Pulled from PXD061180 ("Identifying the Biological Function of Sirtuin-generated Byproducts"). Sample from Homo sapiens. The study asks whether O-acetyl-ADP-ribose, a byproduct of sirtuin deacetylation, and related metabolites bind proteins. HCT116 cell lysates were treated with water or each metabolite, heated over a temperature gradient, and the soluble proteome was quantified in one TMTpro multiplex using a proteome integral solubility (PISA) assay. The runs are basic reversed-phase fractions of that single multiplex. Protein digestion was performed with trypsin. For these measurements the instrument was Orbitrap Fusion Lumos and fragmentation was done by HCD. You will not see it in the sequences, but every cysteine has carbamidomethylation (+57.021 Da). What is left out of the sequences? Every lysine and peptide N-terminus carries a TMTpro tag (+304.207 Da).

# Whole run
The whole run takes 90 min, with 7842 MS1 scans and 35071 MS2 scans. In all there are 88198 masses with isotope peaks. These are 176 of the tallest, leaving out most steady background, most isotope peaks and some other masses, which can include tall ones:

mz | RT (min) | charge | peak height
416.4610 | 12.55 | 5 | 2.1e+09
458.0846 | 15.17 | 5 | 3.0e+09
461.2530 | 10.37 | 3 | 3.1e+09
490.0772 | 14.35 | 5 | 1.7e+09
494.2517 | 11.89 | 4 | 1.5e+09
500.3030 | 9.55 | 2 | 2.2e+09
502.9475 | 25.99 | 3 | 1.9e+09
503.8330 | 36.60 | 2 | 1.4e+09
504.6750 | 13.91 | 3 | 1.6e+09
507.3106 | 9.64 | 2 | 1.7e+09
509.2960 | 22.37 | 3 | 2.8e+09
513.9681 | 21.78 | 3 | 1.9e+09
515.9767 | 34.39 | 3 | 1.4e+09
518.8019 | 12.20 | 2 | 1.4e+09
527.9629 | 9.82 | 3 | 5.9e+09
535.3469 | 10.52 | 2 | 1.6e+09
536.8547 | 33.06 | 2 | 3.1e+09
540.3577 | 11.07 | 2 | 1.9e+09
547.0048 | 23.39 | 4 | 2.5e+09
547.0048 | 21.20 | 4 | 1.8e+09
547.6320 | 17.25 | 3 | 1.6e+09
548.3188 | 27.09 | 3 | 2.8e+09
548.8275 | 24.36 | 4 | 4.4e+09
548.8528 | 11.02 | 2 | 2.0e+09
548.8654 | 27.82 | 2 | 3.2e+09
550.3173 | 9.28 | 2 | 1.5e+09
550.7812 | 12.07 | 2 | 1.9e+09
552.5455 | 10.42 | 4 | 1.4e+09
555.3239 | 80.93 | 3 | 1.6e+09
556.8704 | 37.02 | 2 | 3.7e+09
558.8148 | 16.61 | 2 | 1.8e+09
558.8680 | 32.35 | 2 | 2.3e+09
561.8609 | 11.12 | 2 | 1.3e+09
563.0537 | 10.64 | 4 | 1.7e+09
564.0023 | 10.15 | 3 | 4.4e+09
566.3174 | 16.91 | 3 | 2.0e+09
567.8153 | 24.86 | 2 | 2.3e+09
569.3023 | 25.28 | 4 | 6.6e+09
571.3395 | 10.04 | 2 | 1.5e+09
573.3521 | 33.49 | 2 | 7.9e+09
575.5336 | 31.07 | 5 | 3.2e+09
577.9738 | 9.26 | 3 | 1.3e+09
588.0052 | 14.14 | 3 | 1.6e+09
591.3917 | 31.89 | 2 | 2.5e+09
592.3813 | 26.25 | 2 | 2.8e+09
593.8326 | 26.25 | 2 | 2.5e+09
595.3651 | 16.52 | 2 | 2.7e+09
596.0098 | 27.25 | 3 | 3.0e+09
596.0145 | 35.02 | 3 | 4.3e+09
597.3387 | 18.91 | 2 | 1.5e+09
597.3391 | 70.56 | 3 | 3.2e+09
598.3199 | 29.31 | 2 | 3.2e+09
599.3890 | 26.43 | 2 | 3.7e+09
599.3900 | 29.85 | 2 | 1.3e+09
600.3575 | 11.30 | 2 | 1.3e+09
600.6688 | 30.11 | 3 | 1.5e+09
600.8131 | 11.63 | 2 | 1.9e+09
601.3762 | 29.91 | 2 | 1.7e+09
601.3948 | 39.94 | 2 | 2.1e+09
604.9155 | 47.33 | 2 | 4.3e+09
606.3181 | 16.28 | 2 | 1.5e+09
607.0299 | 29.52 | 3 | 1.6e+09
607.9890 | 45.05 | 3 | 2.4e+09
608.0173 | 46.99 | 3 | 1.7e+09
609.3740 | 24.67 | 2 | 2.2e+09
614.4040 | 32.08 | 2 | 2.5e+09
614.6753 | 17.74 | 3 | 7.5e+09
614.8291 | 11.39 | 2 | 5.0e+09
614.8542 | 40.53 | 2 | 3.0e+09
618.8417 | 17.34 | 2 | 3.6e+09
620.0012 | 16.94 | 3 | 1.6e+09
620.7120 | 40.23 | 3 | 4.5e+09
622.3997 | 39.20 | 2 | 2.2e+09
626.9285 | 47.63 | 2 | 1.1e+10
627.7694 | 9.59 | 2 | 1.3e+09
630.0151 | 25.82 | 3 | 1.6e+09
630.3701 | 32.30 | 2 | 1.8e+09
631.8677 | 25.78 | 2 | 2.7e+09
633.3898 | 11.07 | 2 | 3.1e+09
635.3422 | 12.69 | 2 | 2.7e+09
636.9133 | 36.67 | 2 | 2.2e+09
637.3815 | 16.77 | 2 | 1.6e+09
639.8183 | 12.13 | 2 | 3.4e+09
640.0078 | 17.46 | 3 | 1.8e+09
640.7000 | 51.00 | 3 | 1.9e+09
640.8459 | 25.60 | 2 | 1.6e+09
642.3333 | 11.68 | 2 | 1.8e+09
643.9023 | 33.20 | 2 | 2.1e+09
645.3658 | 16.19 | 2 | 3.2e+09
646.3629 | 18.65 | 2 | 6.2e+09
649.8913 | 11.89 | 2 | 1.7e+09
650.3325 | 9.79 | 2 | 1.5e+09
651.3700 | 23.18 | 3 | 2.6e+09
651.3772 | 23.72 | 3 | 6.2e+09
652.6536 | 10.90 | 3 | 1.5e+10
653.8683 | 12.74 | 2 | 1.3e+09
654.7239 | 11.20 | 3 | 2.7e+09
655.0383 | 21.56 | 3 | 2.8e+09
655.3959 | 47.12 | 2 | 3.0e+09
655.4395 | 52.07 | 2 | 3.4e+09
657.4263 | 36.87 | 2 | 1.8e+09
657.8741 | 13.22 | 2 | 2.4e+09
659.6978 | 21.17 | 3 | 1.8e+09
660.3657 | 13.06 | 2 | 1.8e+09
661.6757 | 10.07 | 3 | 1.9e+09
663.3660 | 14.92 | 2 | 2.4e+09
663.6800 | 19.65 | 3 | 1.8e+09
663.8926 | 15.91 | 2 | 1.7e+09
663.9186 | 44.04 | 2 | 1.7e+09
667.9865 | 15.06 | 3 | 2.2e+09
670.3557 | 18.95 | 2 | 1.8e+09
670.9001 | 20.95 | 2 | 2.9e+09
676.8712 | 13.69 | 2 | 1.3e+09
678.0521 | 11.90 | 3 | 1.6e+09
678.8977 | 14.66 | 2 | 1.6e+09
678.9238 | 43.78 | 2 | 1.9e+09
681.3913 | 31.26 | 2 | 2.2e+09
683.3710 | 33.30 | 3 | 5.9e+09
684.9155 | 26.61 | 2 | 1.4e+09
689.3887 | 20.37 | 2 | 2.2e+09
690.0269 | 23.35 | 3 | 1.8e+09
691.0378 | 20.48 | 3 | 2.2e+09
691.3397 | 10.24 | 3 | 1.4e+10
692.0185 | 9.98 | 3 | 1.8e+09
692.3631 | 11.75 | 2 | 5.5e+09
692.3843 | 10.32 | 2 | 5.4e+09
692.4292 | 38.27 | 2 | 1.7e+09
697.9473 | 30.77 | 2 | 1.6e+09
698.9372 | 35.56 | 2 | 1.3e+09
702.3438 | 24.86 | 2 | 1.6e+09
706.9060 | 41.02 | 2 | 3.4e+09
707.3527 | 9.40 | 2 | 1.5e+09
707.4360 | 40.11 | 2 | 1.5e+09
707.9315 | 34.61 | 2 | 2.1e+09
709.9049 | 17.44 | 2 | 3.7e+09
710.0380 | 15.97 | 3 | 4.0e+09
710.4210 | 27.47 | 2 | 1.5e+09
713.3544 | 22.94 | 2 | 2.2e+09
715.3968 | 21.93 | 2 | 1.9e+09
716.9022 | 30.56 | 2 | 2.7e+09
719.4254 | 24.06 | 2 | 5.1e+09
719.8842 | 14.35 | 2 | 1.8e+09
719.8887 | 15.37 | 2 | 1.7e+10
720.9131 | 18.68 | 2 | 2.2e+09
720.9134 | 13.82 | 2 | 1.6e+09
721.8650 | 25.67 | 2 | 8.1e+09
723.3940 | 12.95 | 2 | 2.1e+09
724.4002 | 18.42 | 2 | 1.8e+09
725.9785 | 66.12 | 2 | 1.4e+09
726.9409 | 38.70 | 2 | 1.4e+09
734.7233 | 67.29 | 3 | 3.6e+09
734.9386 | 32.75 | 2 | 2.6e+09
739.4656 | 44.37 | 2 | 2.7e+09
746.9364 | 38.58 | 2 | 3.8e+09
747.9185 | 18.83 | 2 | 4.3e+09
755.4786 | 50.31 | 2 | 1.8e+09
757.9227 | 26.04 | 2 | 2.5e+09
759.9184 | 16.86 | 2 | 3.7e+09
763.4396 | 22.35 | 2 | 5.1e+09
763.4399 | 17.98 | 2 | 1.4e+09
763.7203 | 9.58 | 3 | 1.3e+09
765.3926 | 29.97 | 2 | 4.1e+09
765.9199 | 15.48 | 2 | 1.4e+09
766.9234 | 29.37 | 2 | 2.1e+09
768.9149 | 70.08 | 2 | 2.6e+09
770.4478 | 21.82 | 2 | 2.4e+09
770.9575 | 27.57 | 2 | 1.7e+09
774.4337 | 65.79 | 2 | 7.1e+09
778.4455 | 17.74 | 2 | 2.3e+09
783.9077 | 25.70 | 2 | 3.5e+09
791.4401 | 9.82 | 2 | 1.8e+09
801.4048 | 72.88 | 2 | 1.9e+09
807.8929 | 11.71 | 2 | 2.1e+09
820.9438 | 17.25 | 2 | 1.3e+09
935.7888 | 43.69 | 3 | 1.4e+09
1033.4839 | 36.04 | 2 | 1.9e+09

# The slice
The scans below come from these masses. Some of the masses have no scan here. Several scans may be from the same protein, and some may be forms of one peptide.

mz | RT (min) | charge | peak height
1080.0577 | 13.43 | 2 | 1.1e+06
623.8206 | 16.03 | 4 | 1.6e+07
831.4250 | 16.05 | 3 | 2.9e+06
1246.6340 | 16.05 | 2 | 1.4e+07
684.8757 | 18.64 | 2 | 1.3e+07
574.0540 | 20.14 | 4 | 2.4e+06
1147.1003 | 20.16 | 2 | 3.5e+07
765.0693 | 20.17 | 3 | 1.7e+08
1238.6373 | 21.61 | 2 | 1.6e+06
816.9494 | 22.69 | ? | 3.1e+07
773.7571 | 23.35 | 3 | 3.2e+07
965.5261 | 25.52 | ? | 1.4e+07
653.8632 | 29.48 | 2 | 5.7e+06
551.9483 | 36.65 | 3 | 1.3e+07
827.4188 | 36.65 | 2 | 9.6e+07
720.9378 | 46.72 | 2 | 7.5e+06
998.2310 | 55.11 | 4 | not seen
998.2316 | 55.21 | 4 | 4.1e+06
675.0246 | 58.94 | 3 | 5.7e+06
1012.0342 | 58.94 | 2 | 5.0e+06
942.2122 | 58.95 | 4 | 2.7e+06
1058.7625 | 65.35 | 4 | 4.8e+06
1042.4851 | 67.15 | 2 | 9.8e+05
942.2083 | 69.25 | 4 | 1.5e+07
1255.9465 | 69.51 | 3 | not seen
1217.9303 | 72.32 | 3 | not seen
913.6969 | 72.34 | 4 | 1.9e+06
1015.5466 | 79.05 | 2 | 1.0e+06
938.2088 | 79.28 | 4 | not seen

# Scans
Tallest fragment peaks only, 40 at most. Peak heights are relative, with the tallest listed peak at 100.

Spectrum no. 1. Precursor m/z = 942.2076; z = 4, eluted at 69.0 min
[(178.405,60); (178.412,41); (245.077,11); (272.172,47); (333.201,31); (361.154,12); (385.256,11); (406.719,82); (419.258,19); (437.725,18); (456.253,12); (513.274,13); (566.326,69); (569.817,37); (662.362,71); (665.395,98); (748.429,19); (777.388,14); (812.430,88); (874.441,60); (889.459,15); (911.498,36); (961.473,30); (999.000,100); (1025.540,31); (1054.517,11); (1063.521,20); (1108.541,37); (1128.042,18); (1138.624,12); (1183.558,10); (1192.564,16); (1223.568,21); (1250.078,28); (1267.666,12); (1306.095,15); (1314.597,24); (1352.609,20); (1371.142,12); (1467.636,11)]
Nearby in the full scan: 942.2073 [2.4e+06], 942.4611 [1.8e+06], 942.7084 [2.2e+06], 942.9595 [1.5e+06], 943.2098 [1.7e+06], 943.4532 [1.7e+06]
Assignments: 272.17 = y2 +PR; 385.26 = y3 +I; 662.36 = y6 +GGY; 777.39 = y7 +D; 874.44 = y8 +P; 437.73 = y8^2; 961.47 = y9 +S; 1108.54 = y10 +F; 1223.57 = y11 +D; 1352.61 = y12 +E; 1467.64 = y13 +D; 999.00 = y15^2 +PK; 1063.52 = y16^2 +E; 1128.04 = y17^2 +E; 1192.56 = y18^2 +E; 1250.08 = y19^2 +D; 1314.60 = y20^2 +E; 1371.14 = y21^2 +L; 419.26 = b1 +N; 566.33 = b2 +F; 665.40 = b3 +V; 812.43 = b4 +M(+15.99); 911.50 = b5 +V; 1025.54 = b6 +N; 1138.62 = b7 +L; 1267.67 = b8 +E; 1054.52 = y16-H2O^2; 1183.56 = y18-H2O^2; 1306.10 = y20-NH3^2; 748.43 = b4-CH4SO; 245.08 = ED internal; 361.15 = M(+15.99)VN internal; 889.46 = PKDED internal
Plausible peptides:
* NFVM(+15.99)VNLEDEEEPKDEDFSPDGGYIPR (99%)
Source protein: Thioredoxin domain-containing protein 12 (TXNDC12, O95881)

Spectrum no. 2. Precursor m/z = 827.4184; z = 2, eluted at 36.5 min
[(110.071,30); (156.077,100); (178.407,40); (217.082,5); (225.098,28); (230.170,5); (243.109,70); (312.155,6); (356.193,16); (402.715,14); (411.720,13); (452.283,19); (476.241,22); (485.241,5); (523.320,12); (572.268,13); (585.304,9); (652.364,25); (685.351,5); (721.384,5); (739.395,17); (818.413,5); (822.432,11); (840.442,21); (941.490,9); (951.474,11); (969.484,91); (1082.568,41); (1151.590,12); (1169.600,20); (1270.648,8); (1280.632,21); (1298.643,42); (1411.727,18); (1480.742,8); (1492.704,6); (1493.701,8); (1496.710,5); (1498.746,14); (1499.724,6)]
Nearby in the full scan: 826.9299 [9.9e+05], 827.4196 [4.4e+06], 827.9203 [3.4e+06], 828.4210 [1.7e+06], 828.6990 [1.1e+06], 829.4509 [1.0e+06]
Assignments: 156.08 = y1 +H; 243.11 = y2 +S; 356.19 = y3 +L; 572.27 = y5 +SE; 685.35 = y6 +I; 452.28 = b1 +F; 523.32 = b2 +A; 652.36 = b3 +E; 739.40 = b4 +S; 840.44 = b5 +T; 969.48 = b6 +E; 1082.57 = b7 +I; 1169.60 = b8 +S; 1298.64 = b9 +E; 1411.73 = b10 +L; 225.10 = y2-H2O; 721.38 = b4-H2O; 822.43 = b5-H2O; 951.47 = b6-H2O; 1151.59 = b8-H2O; 1280.63 = b9-H2O; 1480.74 = b11-H2O; 941.49 = a6; 1270.65 = a9; 818.41 = precursor-H2O^2; 217.08 = ES internal; 110.07 = immonium H
Plausible peptides:
* FAESTEISELSH (99%)
Source protein: Thioredoxin domain-containing protein 12 (TXNDC12, O95881)

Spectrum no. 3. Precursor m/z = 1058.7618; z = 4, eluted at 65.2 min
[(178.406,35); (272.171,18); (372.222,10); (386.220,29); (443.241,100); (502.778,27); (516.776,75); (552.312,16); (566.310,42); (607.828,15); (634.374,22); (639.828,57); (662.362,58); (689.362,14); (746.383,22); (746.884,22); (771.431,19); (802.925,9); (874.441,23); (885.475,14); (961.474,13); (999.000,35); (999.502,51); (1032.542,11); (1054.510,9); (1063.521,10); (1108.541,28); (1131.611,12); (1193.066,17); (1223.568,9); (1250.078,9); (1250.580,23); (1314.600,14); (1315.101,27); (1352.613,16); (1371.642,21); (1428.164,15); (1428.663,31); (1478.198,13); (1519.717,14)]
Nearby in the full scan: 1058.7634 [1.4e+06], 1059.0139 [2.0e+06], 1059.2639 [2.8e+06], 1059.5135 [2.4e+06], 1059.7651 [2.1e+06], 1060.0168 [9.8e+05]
Against scan 1, the neutral mass is about 466.22 Da heavier. The peaks in common include that scan's y9, y10, y11, y12, y15^2, y16^2, y19^2 and y20^2. Shifted by that mass: that scan's b1 to 885.48 (b5 here), b2 to 1032.54 (b6 here), b3 to 1131.61 (b7 here).
Assignments: 272.17 = y2 +PR; 662.36 = y6; 874.44 = y8 +PD; 961.47 = y9 +S; 1108.54 = y10 +F; 1223.57 = y11 +D; 1352.61 = y12 +E; 999.00 = y15^2 +PKD; 1063.52 = y16^2 +E; 1250.08 = y19^2 +DEE; 1314.60 = y20^2 +E; 1428.16 = y22^2 +NL; 634.37 = b3 +ELS; 771.43 = b4 +H; 386.22 = b4^2; 885.48 = b5 +N; 443.24 = b5^2; 1032.54 = b6 +F; 516.78 = b6^2; 1131.61 = b7 +V; 566.31 = b7^2; 639.83 = b8^2 +M(+15.99); 689.36 = b9^2 +V; 746.38 = b10^2 +N; 802.93 = b11^2 +L; 1054.51 = precursor-NH3^4; 746.88 = b10^2 13C; 999.50 = y15^2 13C; 1250.58 = y19^2 13C; 1315.10 = y20^2 13C; 1428.66 = y22^2 13C
Plausible peptides:
* ELSHNFVM(+15.99)VNLEDEEEPKDEDFSPDGGYIPR (99%)
Source protein: Thioredoxin domain-containing protein 12 (TXNDC12, O95881)

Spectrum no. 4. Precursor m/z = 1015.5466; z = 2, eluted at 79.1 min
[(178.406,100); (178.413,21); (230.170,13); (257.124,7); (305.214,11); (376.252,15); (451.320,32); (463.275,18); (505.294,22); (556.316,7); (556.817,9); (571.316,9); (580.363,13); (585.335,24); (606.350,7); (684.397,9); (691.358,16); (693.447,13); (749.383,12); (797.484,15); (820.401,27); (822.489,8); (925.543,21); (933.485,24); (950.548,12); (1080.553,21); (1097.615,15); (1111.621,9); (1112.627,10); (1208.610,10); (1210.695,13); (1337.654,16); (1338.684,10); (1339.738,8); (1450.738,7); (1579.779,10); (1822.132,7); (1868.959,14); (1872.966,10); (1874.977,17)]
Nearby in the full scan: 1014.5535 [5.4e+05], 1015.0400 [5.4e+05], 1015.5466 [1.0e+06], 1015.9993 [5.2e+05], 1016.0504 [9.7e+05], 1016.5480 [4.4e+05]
Assignments: 451.32 = y1 +K; 580.36 = y2 +E; 693.45 = y3 +L; 822.49 = y4 +E; 950.55 = y5 +Q; 1097.62 = y6 +F; 1210.70 = y7 +I; 1339.74 = y8 +E; 376.25 = b1 +A; 505.29 = b2 +E; 691.36 = b4 +AD; 820.40 = b5 +E; 933.49 = b6 +I; 1080.55 = b7 +F; 1208.61 = b8 +Q; 1337.65 = b9 +E; 1450.74 = b10 +L; 1579.78 = b11 +E; 305.21 = tag ion
Plausible peptides:
* AEADEIFQELEK (99%)
Source protein: DNA oxidative demethylase ALKBH2 (ALKBH2, Q6NS38)

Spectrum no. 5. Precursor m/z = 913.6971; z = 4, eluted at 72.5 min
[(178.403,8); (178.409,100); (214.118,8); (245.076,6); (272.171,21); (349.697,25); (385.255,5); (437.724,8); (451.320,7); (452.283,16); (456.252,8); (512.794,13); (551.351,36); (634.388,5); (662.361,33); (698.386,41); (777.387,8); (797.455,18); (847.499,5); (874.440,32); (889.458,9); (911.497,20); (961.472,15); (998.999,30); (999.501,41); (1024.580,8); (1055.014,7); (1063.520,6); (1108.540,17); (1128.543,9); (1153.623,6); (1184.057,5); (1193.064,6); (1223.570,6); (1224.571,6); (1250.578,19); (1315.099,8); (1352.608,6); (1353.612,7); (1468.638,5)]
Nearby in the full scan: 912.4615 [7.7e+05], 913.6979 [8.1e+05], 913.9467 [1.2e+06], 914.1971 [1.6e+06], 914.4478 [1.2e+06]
Compared with scan 1, this peptide measures about 114.04 Da lighter. Recurring here: scan 1's y8, y8^2, y9, y10, y11, y12, y15^2 and y16^2. Moved by the same mass: that scan's b2 to 452.28 (b1 here), b3 to 551.35 (b2 here), b4 to 698.39 (b3 here), b5 to 797.46 (b4 here), b6 to 911.50 (b5 here).
Assignments: 272.17 = y2 +PR; 385.26 = y3 +I; 662.36 = y6 +GGY; 777.39 = y7 +D; 874.44 = y8 +P; 437.72 = y8^2; 961.47 = y9 +S; 1108.54 = y10 +F; 1223.57 = y11 +D; 1352.61 = y12 +E; 999.00 = y15^2 +PKD; 1063.52 = y16^2 +E; 452.28 = b1 +F; 551.35 = b2 +V; 698.39 = b3 +M(+15.99); 797.46 = b4 +V; 911.50 = b5 +N; 1024.58 = b6 +L; 1153.62 = b7 +E; 1055.01 = y16-NH3^2; 1184.06 = y18-NH3^2; 634.39 = b3-CH4SO; 847.50 = b5-CH4SO; 214.12 = VN internal; 245.08 = ED internal; 889.46 = PKDED internal; 999.50 = y15^2 13C; 1224.57 = y11 13C; 1353.61 = y12 13C
Plausible peptides:
* FVM(+15.99)VNLEDEEEPKDEDFSPDGGYIPR (99%)
Source protein: Thioredoxin domain-containing protein 12 (TXNDC12, O95881)

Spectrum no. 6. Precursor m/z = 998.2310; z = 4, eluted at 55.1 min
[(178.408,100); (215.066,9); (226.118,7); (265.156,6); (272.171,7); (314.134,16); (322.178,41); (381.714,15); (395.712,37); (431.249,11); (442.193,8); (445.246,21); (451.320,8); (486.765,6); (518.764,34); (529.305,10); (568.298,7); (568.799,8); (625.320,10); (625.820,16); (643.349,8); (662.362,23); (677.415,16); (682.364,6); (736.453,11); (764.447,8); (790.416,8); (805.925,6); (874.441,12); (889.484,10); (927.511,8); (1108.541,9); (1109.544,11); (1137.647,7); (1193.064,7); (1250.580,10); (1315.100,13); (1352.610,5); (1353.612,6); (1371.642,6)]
Compared with scan 1, the neutral mass is about 224.09 Da heavier. Shared peaks include that scan's y2, y6, y8, y10 and y12. Shifted by that mass: scan 1's b1 to 643.35 (b3 here), b2 to 790.42 (b4 here), b3 to 889.48 (b5 here).
Assignments: 272.17 = y2 +PR; 662.36 = y6; 874.44 = y8 +PD; 1108.54 = y10 +FS; 1352.61 = y12 +ED; 529.31 = b2 +SH; 265.16 = b2^2; 643.35 = b3 +N; 322.18 = b3^2; 790.42 = b4 +F; 395.71 = b4^2; 889.48 = b5 +V; 445.25 = b5^2; 518.76 = b6^2 +M(+15.99); 568.30 = b7^2 +V; 625.32 = b8^2 +N; 568.80 = b7^2 13C; 1109.54 = y10 13C; 1353.61 = y12 13C
Plausible peptides:
* SHNFVM(+15.99)VNLEDEEEPKDEDFSPDGGYIPR (90%)
Source protein: Thioredoxin domain-containing protein 12 (TXNDC12, O95881)

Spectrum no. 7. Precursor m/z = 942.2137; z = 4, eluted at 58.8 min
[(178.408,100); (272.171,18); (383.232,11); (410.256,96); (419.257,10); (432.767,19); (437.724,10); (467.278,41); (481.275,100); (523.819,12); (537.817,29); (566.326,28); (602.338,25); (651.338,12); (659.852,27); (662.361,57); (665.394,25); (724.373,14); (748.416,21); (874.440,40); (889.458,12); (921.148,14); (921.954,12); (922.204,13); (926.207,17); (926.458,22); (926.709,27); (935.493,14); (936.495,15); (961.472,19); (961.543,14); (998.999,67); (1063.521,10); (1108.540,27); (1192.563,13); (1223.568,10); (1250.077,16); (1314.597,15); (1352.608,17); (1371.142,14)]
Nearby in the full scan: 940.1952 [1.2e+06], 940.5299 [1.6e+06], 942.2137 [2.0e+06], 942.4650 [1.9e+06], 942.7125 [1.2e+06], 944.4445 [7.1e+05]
Same precursor as scan 1, but 10 min earlier. Shared peaks include that scan's y11, y12, y15^2, y16^2, y18^2, y19^2, y20^2 and y21^2.
Assignments: 272.17 = y2 +PR; 662.36 = y6; 874.44 = y8 +PD; 437.72 = y8^2; 961.47 = y9 +S; 1108.54 = y10 +F; 1223.57 = y11 +D; 1352.61 = y12 +E; 999.00 = y15^2 +PKD; 1063.52 = y16^2 +E; 1192.56 = y18^2 +EE; 1250.08 = y19^2 +D; 1314.60 = y20^2 +E; 1371.14 = y21^2 +L; 419.26 = b1 +N; 566.33 = b2 +F; 665.39 = b3 +V; 961.54 = b6-CH4SO; 926.21 = precursor-CH4SO^4; 889.46 = PKDED internal; 926.46 = precursor-CH4SO^4 13C; 926.71 = precursor-CH4SO^4 13C2
Plausible peptides:
* NFVM(+15.99)VNLEDEEEPKDEDFSPDGGYIPR (90%)
Source protein: Thioredoxin domain-containing protein 12 (TXNDC12, O95881)

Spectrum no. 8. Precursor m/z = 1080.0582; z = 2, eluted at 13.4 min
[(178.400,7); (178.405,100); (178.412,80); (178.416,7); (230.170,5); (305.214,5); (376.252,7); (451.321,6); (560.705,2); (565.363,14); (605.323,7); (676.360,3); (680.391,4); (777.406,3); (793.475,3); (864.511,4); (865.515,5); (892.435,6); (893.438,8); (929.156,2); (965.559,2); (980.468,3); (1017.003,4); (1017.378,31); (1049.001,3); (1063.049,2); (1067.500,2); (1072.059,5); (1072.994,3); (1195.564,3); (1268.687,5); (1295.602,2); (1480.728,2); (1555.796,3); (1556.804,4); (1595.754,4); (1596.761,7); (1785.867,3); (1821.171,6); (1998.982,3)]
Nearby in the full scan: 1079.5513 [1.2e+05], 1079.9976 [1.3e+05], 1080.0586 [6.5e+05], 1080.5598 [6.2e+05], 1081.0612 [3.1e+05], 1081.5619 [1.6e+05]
Assignments: 451.32 = y1 +K; 565.36 = y2 +N; 680.39 = y3 +D; 793.48 = y4 +L; 864.51 = y5 +A; 965.56 = y6 +T; 376.25 = b1 +A; 605.32 = b4 +GGD; 676.36 = b5 +A; 777.41 = b6 +T; 892.44 = b7 +D; 1295.60 = b11; 305.21 = tag ion
Plausible peptides:
* AGGDATDSSQTALDNK (99%)
Source protein: CLIP-associating protein 2 (CLASP2, O75122)

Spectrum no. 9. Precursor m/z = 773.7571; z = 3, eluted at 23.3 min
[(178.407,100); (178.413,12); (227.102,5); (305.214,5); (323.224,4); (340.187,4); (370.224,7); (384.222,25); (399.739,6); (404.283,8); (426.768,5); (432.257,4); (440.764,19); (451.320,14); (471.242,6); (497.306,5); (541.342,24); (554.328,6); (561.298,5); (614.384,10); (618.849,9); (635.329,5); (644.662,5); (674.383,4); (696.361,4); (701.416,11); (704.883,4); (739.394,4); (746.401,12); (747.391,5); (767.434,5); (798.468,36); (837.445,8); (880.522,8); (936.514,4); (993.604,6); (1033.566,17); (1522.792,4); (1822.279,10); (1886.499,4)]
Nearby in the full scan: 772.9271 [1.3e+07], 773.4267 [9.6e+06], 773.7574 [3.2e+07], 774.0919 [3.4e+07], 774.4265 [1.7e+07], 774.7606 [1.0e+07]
Assignments: 451.32 = y1 +K; 614.38 = y2 +Y; 701.42 = y3 +S; 798.47 = y4 +P; 399.74 = y4^2; 561.30 = y12^3; 404.28 = b1 +V; 541.34 = b2 +H; 767.43 = b4 +PE; 384.22 = b4^2; 880.52 = b5 +I; 440.76 = b5^2; 993.60 = b6 +I; 497.31 = b6^2; 554.33 = b7^2 +N; 618.85 = b8^2 +E; 227.10 = PE internal; 340.19 = PEI internal; 696.36 = PEIINE internal; 305.21 = tag ion
Plausible peptides:
* VHPEIINENGNPSYK (99%)
Source protein: Thioredoxin domain-containing protein 12 (TXNDC12, O95881)

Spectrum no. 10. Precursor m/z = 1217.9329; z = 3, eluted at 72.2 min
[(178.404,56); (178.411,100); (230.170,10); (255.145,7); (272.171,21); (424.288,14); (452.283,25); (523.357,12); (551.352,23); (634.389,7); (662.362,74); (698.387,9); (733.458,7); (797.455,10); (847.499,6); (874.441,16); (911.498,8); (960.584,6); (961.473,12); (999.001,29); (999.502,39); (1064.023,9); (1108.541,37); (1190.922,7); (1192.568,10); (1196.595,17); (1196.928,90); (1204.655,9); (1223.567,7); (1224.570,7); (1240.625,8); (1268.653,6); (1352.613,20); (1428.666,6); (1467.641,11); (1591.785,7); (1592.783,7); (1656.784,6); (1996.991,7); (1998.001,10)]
The same neutral mass as scan 5, in a different charge state and at about the same time. The peaks in common include scan 5's y2, y6, y8, y9, y10, y11, y12 and y15^2.
Assignments: 272.17 = y2 +PR; 662.36 = y6; 874.44 = y8 +PD; 961.47 = y9 +S; 1108.54 = y10 +F; 1223.57 = y11 +D; 1352.61 = y12 +E; 1467.64 = y13 +D; 1996.99 = y15 +PK; 999.00 = y15^2; 1192.57 = y18^2 +EEE; 452.28 = b1 +F; 551.35 = b2 +V; 698.39 = b3 +M(+15.99); 797.46 = b4 +V; 911.50 = b5 +N; 1268.65 = b8 +LED; 255.15 = y2-NH3; 634.39 = b3-CH4SO; 733.46 = b4-CH4SO; 847.50 = b5-CH4SO; 960.58 = b6-CH4SO; 1204.66 = b8-CH4SO; 1591.79 = b11-CH4SO; 424.29 = a1; 523.36 = a2; 1196.60 = precursor-CH4SO^3; 999.50 = y15^2 13C; 1224.57 = y11 13C; 1592.78 = b11-CH4SO 13C; 1998.00 = y15 13C
Plausible peptides:
* FVM(+15.99)VNLEDEEEPKDEDFSPDGGYIPR (99%)
Source protein: Thioredoxin domain-containing protein 12 (TXNDC12, O95881)

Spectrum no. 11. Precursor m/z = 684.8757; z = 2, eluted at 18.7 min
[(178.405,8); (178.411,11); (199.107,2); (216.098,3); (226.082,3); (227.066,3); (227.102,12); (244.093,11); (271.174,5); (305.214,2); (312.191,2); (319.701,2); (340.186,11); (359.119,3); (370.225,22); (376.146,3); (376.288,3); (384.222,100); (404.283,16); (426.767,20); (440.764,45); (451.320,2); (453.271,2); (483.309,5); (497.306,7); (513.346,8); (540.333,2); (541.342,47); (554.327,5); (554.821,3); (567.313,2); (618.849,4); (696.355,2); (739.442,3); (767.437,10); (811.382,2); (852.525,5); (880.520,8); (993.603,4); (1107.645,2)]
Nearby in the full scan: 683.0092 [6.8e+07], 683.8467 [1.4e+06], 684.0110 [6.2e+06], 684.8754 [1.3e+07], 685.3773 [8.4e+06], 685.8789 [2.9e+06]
Relative to scan 9, this peptide measures about 950.51 Da lighter. Shared peaks include scan 9's b4, b4^2, b5, b5^2, b6, b6^2, b7^2 and b8^2.
Assignments: 376.15 = y3 +NEN; 404.28 = b1 +V; 541.34 = b2 +H; 767.44 = b4 +PE; 384.22 = b4^2; 880.52 = b5 +I; 440.76 = b5^2; 993.60 = b6 +I; 497.31 = b6^2; 1107.65 = b7 +N; 554.33 = b7^2; 618.85 = b8^2 +E; 244.09 = y2-H2O; 359.12 = y3-NH3; 811.38 = y7-NH3; 376.29 = a1; 513.35 = a2; 739.44 = a4; 852.53 = a5; 199.11 = PE-CO internal; 227.10 = PE internal; 340.19 = PEI internal; 453.27 = PEII internal; 567.31 = PEIIN internal; 696.36 = PEIINE internal; 305.21 = tag ion
Plausible peptides:
* VHPEIINEN (99%)
Source protein: Thioredoxin domain-containing protein 12 (TXNDC12, O95881)

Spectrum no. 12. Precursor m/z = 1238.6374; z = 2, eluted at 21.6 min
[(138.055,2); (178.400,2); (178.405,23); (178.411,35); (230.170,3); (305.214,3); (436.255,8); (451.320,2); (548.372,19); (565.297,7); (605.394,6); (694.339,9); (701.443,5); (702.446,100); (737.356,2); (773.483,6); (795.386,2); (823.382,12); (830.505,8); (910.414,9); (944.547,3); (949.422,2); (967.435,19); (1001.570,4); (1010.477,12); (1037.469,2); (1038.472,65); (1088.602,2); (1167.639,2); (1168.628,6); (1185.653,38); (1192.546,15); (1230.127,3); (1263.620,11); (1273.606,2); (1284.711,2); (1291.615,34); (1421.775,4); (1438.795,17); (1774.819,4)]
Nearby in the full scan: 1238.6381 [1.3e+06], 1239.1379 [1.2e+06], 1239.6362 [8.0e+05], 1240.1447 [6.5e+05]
Assignments: 451.32 = y1 +K; 548.37 = y2 +P; 605.39 = y3 +G; 702.45 = y4 +P; 773.48 = y5 +A; 830.51 = y6 +G; 944.55 = y7 +N; 1001.57 = y8 +G; 1088.60 = y9 +S; 1185.65 = y10 +P; 1284.71 = y11 +V; 1438.80 = y13 +PG; 436.26 = b1 +M; 565.30 = b2 +E; 694.34 = b3 +E; 823.38 = b4 +E; 910.41 = b5 +S; 967.44 = b6 +G; 1038.47 = b7 +A; 1192.55 = b9 +PG; 1291.62 = b10 +V; 1774.82 = b16; 1167.64 = y10-H2O; 1168.63 = y10-NH3; 1421.78 = y13-NH3; 949.42 = b6-H2O; 1273.61 = b10-H2O; 795.39 = a4; 1010.48 = a7; 1263.62 = a10; 1230.13 = precursor-NH3^2; 305.21 = tag ion
Plausible peptides:
* MEEESGAPGVPSGNGAPGPK (99%)
Source protein: Heterogeneous nuclear ribonucleoprotein M (HNRNPM, P52272)

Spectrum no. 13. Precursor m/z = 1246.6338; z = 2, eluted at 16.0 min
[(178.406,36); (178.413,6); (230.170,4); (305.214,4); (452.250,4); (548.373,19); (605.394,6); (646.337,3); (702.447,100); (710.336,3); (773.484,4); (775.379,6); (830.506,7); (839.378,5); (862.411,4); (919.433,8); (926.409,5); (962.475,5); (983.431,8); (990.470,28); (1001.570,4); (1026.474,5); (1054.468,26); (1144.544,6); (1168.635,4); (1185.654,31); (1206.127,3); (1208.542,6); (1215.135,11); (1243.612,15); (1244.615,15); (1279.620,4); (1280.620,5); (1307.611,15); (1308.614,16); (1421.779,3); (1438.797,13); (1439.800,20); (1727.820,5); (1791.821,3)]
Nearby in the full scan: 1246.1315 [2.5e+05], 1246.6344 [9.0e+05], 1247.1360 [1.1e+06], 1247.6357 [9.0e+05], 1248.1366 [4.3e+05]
Against scan 12, the neutral mass is about 15.99 Da heavier. Recurring here: scan 12's y2, y3, y4, y5, y6, y8, y10 and y13. Shifted by that mass: scan 12's b1 to 452.25, b3 to 710.34, b4 to 839.38, b5 to 926.41, b6 to 983.43.
Assignments: 548.37 = y2 +PK; 605.39 = y3 +G; 702.45 = y4 +P; 773.48 = y5 +A; 830.51 = y6 +G; 1001.57 = y8 +GN; 1185.65 = y10 +PS; 1438.80 = y13 +PGV; 452.25 = b1 +M(+15.99); 710.34 = b3 +EE; 839.38 = b4 +E; 926.41 = b5 +S; 983.43 = b6 +G; 1054.47 = b7 +A; 1208.54 = b9 +PG; 1307.61 = b10 +V; 1168.64 = y10-NH3; 1421.78 = y13-NH3; 646.34 = b3-CH4SO; 775.38 = b4-CH4SO; 862.41 = b5-CH4SO; 919.43 = b6-CH4SO; 990.47 = b7-CH4SO; 1144.54 = b9-CH4SO; 1243.61 = b10-CH4SO; 1026.47 = a7; 1279.62 = a10; 305.21 = tag ion; 1244.62 = b10-CH4SO 13C; 1280.62 = a10 13C; 1308.61 = b10 13C; 1439.80 = y13 13C
Plausible peptides:
* M(+15.99)EEESGAPGVPSGNGAPGPK (99%)
Source protein: Heterogeneous nuclear ribonucleoprotein M (HNRNPM, P52272)

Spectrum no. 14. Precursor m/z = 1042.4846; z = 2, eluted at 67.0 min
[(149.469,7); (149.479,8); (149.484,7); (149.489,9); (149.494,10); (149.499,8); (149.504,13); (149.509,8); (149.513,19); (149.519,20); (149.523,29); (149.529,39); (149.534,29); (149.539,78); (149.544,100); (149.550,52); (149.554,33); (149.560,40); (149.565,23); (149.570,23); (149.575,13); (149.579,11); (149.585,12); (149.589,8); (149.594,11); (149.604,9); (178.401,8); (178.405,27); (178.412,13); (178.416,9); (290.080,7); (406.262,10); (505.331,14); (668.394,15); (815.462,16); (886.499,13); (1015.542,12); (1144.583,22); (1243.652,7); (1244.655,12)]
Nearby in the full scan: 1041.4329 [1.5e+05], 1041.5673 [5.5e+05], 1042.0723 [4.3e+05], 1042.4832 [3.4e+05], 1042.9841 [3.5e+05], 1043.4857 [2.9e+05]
Assignments: 406.26 = b1 +T; 505.33 = b2 +V; 668.39 = b3 +Y; 815.46 = b4 +F; 886.50 = b5 +A; 1015.54 = b6 +E; 1144.58 = b7 +E; 1243.65 = b8 +V
Plausible peptides:
* TVYFAEEVQCEGNSF (90%)
Source protein: Cysteine and glycine-rich protein 1 (CSRP1, P21291)

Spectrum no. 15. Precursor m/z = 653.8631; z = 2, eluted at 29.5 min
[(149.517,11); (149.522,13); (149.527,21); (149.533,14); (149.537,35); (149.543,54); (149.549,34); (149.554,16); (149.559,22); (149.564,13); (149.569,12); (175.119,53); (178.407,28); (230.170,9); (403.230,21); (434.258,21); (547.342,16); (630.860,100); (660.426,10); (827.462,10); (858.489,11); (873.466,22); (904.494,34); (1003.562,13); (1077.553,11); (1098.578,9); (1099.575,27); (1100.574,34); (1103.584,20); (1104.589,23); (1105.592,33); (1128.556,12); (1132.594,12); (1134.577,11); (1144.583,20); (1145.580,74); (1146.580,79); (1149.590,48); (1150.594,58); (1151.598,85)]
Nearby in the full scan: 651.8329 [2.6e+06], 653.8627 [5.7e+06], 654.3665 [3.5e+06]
Assignments: 175.12 = y1 +R; 873.47 = y7; 434.26 = b1 +E; 547.34 = b2 +L; 660.43 = b3 +I; 1003.56 = b6 +DDI
Plausible peptides:
* ELIDDIER (85%)
* ELNERWR (5%)
The fragments do not clearly separate these candidates.
Source protein: Cytohesin-3 (CYTH3, O43739)

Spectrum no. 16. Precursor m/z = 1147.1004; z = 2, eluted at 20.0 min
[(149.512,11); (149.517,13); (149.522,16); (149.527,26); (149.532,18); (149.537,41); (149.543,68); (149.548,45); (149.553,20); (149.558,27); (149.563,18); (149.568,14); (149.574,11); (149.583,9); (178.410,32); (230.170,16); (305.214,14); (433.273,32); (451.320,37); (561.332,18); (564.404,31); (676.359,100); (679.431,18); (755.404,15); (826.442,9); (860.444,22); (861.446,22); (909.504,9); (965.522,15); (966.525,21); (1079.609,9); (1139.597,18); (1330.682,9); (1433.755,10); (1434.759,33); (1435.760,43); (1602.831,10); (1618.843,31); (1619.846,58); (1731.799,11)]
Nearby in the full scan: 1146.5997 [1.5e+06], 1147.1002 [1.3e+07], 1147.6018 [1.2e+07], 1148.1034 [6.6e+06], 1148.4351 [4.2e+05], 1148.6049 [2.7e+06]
Assignments: 451.32 = y1 +K; 564.40 = y2 +L; 679.43 = y3 +D; 965.52 = y7; 1433.76 = y12; 433.27 = b1 +Q; 561.33 = b2 +Q; 676.36 = b3 +D; 860.44 = b5 +PS; 755.40 = b4-H2O; 305.21 = tag ion; 861.45 = b5 13C
Plausible peptides:
* QQDPSPGSNLGGGDDLK (99%)
Source protein: Isoform 2 of Core-binding factor subunit beta (CBFB, Q13951-2)

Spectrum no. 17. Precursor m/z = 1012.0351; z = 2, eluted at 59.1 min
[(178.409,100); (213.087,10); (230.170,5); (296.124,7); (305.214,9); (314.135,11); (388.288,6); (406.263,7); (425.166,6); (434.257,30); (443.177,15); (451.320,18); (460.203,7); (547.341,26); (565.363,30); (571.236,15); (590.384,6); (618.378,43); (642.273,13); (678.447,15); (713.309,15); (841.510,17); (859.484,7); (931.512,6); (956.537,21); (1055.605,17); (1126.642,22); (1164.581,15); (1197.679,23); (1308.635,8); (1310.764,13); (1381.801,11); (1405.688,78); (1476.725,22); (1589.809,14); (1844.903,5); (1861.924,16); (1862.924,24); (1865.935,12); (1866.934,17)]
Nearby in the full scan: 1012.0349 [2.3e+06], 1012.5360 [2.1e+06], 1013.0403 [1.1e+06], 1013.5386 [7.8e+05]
Assignments: 1164.58 = y11; 1308.64 = y13 +GS; 1405.69 = y14 +P; 1476.73 = y15 +A; 1589.81 = y16 +L; 434.26 = b1 +E; 547.34 = b2 +L; 618.38 = b3 +A; 859.48 = b6 +PGS; 956.54 = b7 +P; 406.26 = a1; 590.38 = a3; 305.21 = tag ion
Plausible peptides:
* ELAPGSPIASVSFGACR (90%)
Source protein: DNA oxidative demethylase ALKBH2 (ALKBH2, Q6NS38)

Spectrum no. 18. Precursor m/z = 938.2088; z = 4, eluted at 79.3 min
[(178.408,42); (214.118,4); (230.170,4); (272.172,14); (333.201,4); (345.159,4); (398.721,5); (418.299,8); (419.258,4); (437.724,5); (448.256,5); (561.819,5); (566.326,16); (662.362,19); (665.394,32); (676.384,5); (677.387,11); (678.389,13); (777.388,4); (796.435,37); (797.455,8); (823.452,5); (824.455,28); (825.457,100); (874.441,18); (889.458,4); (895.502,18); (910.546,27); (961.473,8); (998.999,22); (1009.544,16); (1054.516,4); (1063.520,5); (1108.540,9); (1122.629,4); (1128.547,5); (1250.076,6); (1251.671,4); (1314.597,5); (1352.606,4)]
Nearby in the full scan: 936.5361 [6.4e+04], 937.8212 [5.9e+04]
Compared with scan 1, the neutral mass is about 16.00 Da lighter. Recurring here: that scan's y8^2, y9, y10, y12, y15^2, y16^2, y19^2 and y20^2. Moved by the same mass: that scan's b4 to 796.44, b5 to 895.50, b6 to 1009.54, b7 to 1122.63, b8 to 1251.67.
Assignments: 272.17 = y2 +PR; 662.36 = y6; 777.39 = y7 +D; 874.44 = y8 +P; 437.72 = y8^2; 961.47 = y9 +S; 1108.54 = y10 +F; 1352.61 = y12 +ED; 999.00 = y15^2 +PKD; 1063.52 = y16^2 +E; 1250.08 = y19^2 +DEE; 1314.60 = y20^2 +E; 419.26 = b1 +N; 566.33 = b2 +F; 665.39 = b3 +V; 796.44 = b4 +M; 895.50 = b5 +V; 1009.54 = b6 +N; 1122.63 = b7 +L; 1251.67 = b8 +E; 1054.52 = y16-H2O^2; 214.12 = VN internal; 345.16 = MVN internal; 889.46 = PKDED internal
Plausible peptides:
* NFVMVNLEDEEEPKDEDFSPDGGYIPR (99%)
Source protein: Thioredoxin domain-containing protein 12 (TXNDC12, O95881)

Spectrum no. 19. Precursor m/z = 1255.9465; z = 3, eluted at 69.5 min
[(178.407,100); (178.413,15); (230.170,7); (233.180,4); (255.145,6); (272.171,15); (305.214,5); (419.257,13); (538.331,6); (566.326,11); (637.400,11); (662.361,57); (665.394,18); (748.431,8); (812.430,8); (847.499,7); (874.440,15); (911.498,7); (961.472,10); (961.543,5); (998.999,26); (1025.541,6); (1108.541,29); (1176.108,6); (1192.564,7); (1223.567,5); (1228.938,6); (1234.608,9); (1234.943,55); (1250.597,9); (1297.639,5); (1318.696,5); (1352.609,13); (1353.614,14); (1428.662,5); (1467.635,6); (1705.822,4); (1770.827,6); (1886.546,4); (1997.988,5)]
The same neutral mass as scan 7, at another charge, but 11 min later. Shared peaks include scan 7's y6, y8, y9, y10, y11, y12, y15^2 and y18^2.
Assignments: 272.17 = y2 +PR; 662.36 = y6; 874.44 = y8 +PD; 961.47 = y9 +S; 1108.54 = y10 +F; 1223.57 = y11 +D; 1352.61 = y12 +E; 1467.64 = y13 +D; 999.00 = y15^2 +PK; 1192.56 = y18^2 +EEE; 419.26 = b1 +N; 566.33 = b2 +F; 665.39 = b3 +V; 812.43 = b4 +M(+15.99); 911.50 = b5 +V; 1025.54 = b6 +N; 255.15 = y2-NH3; 748.43 = b4-CH4SO; 847.50 = b5-CH4SO; 961.54 = b6-CH4SO; 1318.70 = b9-CH4SO; 1705.82 = b12-CH4SO; 538.33 = a2; 637.40 = a3; 1234.61 = precursor-CH4SO^3; 305.21 = tag ion; 1353.61 = y12 13C
Plausible peptides:
* NFVM(+15.99)VNLEDEEEPKDEDFSPDGGYIPR (99%)
Source protein: Thioredoxin domain-containing protein 12 (TXNDC12, O95881)

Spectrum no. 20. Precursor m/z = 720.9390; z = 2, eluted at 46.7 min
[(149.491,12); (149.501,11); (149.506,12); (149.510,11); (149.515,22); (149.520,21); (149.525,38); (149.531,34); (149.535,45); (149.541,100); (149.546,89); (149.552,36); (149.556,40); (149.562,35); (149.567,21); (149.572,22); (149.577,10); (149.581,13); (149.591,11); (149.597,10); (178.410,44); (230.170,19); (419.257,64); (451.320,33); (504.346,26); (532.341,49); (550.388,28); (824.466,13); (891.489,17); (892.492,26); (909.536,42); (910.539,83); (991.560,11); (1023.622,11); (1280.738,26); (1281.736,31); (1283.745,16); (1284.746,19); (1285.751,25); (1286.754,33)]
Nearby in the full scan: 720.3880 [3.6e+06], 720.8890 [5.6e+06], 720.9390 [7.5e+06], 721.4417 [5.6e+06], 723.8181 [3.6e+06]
Assignments: 451.32 = y1 +K; 550.39 = y2 +V; 909.54 = y5 +PFD; 419.26 = b1 +N; 532.34 = b2 +I; 891.49 = b5 +PFD; 504.35 = a2
Plausible peptides:
* NIPFDVK (95%)
Source protein: Heterogeneous nuclear ribonucleoprotein M (HNRNPM, P52272)

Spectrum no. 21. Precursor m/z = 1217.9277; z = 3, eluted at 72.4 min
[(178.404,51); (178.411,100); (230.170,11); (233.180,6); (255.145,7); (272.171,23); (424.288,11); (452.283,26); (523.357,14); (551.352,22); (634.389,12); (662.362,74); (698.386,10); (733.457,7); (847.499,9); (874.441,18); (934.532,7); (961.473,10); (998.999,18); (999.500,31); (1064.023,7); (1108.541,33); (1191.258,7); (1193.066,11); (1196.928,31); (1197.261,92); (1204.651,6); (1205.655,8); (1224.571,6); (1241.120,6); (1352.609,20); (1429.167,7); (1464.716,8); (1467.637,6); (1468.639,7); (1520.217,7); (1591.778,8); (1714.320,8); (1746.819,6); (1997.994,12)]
The same neutral mass as scan 5, in a different charge state and at about the same time. The peaks in common include scan 5's b3, y2, y6, y8, y9, y10, y12 and y15^2.
Assignments: 272.17 = y2 +PR; 662.36 = y6; 874.44 = y8 +PD; 961.47 = y9 +S; 1108.54 = y10 +F; 1352.61 = y12 +ED; 1467.64 = y13 +D; 999.00 = y15^2 +PK; 452.28 = b1 +F; 551.35 = b2 +V; 698.39 = b3 +M(+15.99); 255.15 = y2-NH3; 634.39 = b3-CH4SO; 733.46 = b4-CH4SO; 847.50 = b5-CH4SO; 1204.65 = b8-CH4SO; 1591.78 = b11-CH4SO; 424.29 = a1; 523.36 = a2; 999.50 = y15^2 13C; 1205.66 = b8-CH4SO 13C; 1468.64 = y13 13C
Plausible peptides:
* FVM(+15.99)VNLEDEEEPKDEDFSPDGGYIPR (90%)
Source protein: Thioredoxin domain-containing protein 12 (TXNDC12, O95881)

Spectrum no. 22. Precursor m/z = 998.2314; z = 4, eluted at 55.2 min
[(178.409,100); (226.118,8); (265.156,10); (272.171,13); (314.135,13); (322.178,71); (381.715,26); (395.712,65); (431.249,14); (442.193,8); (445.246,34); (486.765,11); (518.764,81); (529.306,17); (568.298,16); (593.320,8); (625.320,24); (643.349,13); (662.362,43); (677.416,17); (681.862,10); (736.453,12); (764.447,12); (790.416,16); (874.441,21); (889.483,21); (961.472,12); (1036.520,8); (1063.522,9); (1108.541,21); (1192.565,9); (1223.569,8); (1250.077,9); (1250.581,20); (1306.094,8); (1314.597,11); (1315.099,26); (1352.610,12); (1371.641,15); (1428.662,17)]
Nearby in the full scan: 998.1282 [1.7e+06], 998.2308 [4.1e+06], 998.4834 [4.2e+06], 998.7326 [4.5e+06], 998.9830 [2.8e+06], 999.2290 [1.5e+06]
The same precursor as scan 6 and at about the same time. Shared peaks include scan 6's b6^2, b7^2, b8^2, y2, y6, y8, y10 and y12.
Assignments: 272.17 = y2 +PR; 662.36 = y6; 874.44 = y8 +PD; 961.47 = y9 +S; 1108.54 = y10 +F; 1223.57 = y11 +D; 1352.61 = y12 +E; 1063.52 = y16^2; 1192.57 = y18^2 +EE; 1250.08 = y19^2 +D; 1314.60 = y20^2 +E; 529.31 = b2 +SH; 265.16 = b2^2; 643.35 = b3 +N; 322.18 = b3^2; 790.42 = b4 +F; 395.71 = b4^2; 889.48 = b5 +V; 445.25 = b5^2; 1036.52 = b6 +M(+15.99); 518.76 = b6^2; 568.30 = b7^2 +V; 625.32 = b8^2 +N; 681.86 = b9^2 +L; 1306.09 = y20-NH3^2; 1250.58 = y19^2 13C; 1315.10 = y20^2 13C
Plausible peptides:
* SHNFVM(+15.99)VNLEDEEEPKDEDFSPDGGYIPR (99%)
Source protein: Thioredoxin domain-containing protein 12 (TXNDC12, O95881)

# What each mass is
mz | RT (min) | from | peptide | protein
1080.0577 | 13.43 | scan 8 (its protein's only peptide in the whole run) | AGGDATDSSQTALDNK | CLASP2 (rests on one peptide)
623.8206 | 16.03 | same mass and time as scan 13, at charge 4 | M(+15.99)EEESGAPGVPSGNGAPGPK | HNRNPM
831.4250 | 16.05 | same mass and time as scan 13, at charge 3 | M(+15.99)EEESGAPGVPSGNGAPGPK | HNRNPM
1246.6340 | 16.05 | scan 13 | M(+15.99)EEESGAPGVPSGNGAPGPK | HNRNPM
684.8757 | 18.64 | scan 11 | VHPEIINEN | TXNDC12
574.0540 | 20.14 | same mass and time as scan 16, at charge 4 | QQDPSPGSNLGGGDDLK | CBFB
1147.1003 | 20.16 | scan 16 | QQDPSPGSNLGGGDDLK | CBFB
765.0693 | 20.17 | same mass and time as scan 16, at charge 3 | QQDPSPGSNLGGGDDLK | CBFB
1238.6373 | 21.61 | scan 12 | MEEESGAPGVPSGNGAPGPK | HNRNPM
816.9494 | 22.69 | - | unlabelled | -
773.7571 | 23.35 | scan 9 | VHPEIINENGNPSYK | TXNDC12
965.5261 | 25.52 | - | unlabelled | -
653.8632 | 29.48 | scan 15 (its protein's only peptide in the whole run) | ELIDDIER | CYTH3 (rests on one peptide)
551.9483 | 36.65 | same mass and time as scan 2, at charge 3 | FAESTEISELSH | TXNDC12
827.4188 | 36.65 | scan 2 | FAESTEISELSH | TXNDC12
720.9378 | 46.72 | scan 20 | NIPFDVK | HNRNPM
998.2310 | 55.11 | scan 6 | SHNFVM(+15.99)VNLEDEEEPKDEDFSPDGGYIPR | TXNDC12
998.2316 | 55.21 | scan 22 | SHNFVM(+15.99)VNLEDEEEPKDEDFSPDGGYIPR | TXNDC12
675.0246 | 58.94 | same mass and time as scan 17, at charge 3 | ELAPGSPIASVSFGACR | ALKBH2
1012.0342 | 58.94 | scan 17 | ELAPGSPIASVSFGACR | ALKBH2
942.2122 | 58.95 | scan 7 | NFVM(+15.99)VNLEDEEEPKDEDFSPDGGYIPR | TXNDC12
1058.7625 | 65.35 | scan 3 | ELSHNFVM(+15.99)VNLEDEEEPKDEDFSPDGGYIPR | TXNDC12
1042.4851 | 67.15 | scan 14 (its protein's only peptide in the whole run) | TVYFAEEVQCEGNSF | CSRP1 (rests on one peptide)
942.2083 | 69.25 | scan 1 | NFVM(+15.99)VNLEDEEEPKDEDFSPDGGYIPR | TXNDC12
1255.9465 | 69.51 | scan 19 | NFVM(+15.99)VNLEDEEEPKDEDFSPDGGYIPR | TXNDC12
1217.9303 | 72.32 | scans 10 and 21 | FVM(+15.99)VNLEDEEEPKDEDFSPDGGYIPR | TXNDC12
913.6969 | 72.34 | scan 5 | FVM(+15.99)VNLEDEEEPKDEDFSPDGGYIPR | TXNDC12
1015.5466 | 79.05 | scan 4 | AEADEIFQELEK | ALKBH2
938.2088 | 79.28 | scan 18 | NFVMVNLEDEEEPKDEDFSPDGGYIPR | TXNDC12

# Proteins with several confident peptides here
- Scans 1, 2, 3, 5, 6, 7, 9, 10, 11, 18, 19, 21 and 22: 7 peptides of Thioredoxin domain-containing protein 12 (TXNDC12, O95881). These scans cover residues 76-114 and 124-138 of its 172 residues.
- Scans 4 and 17: 2 peptides of DNA oxidative demethylase ALKBH2 (ALKBH2, Q6NS38). These scans cover residues 76-87 and 177-193 of its 261 residues.
- Scans 12, 13 and 20: 2 peptides of Heterogeneous nuclear ribonucleoprotein M (HNRNPM, P52272). These scans cover residues 18-37 and 77-83 of its 730 residues.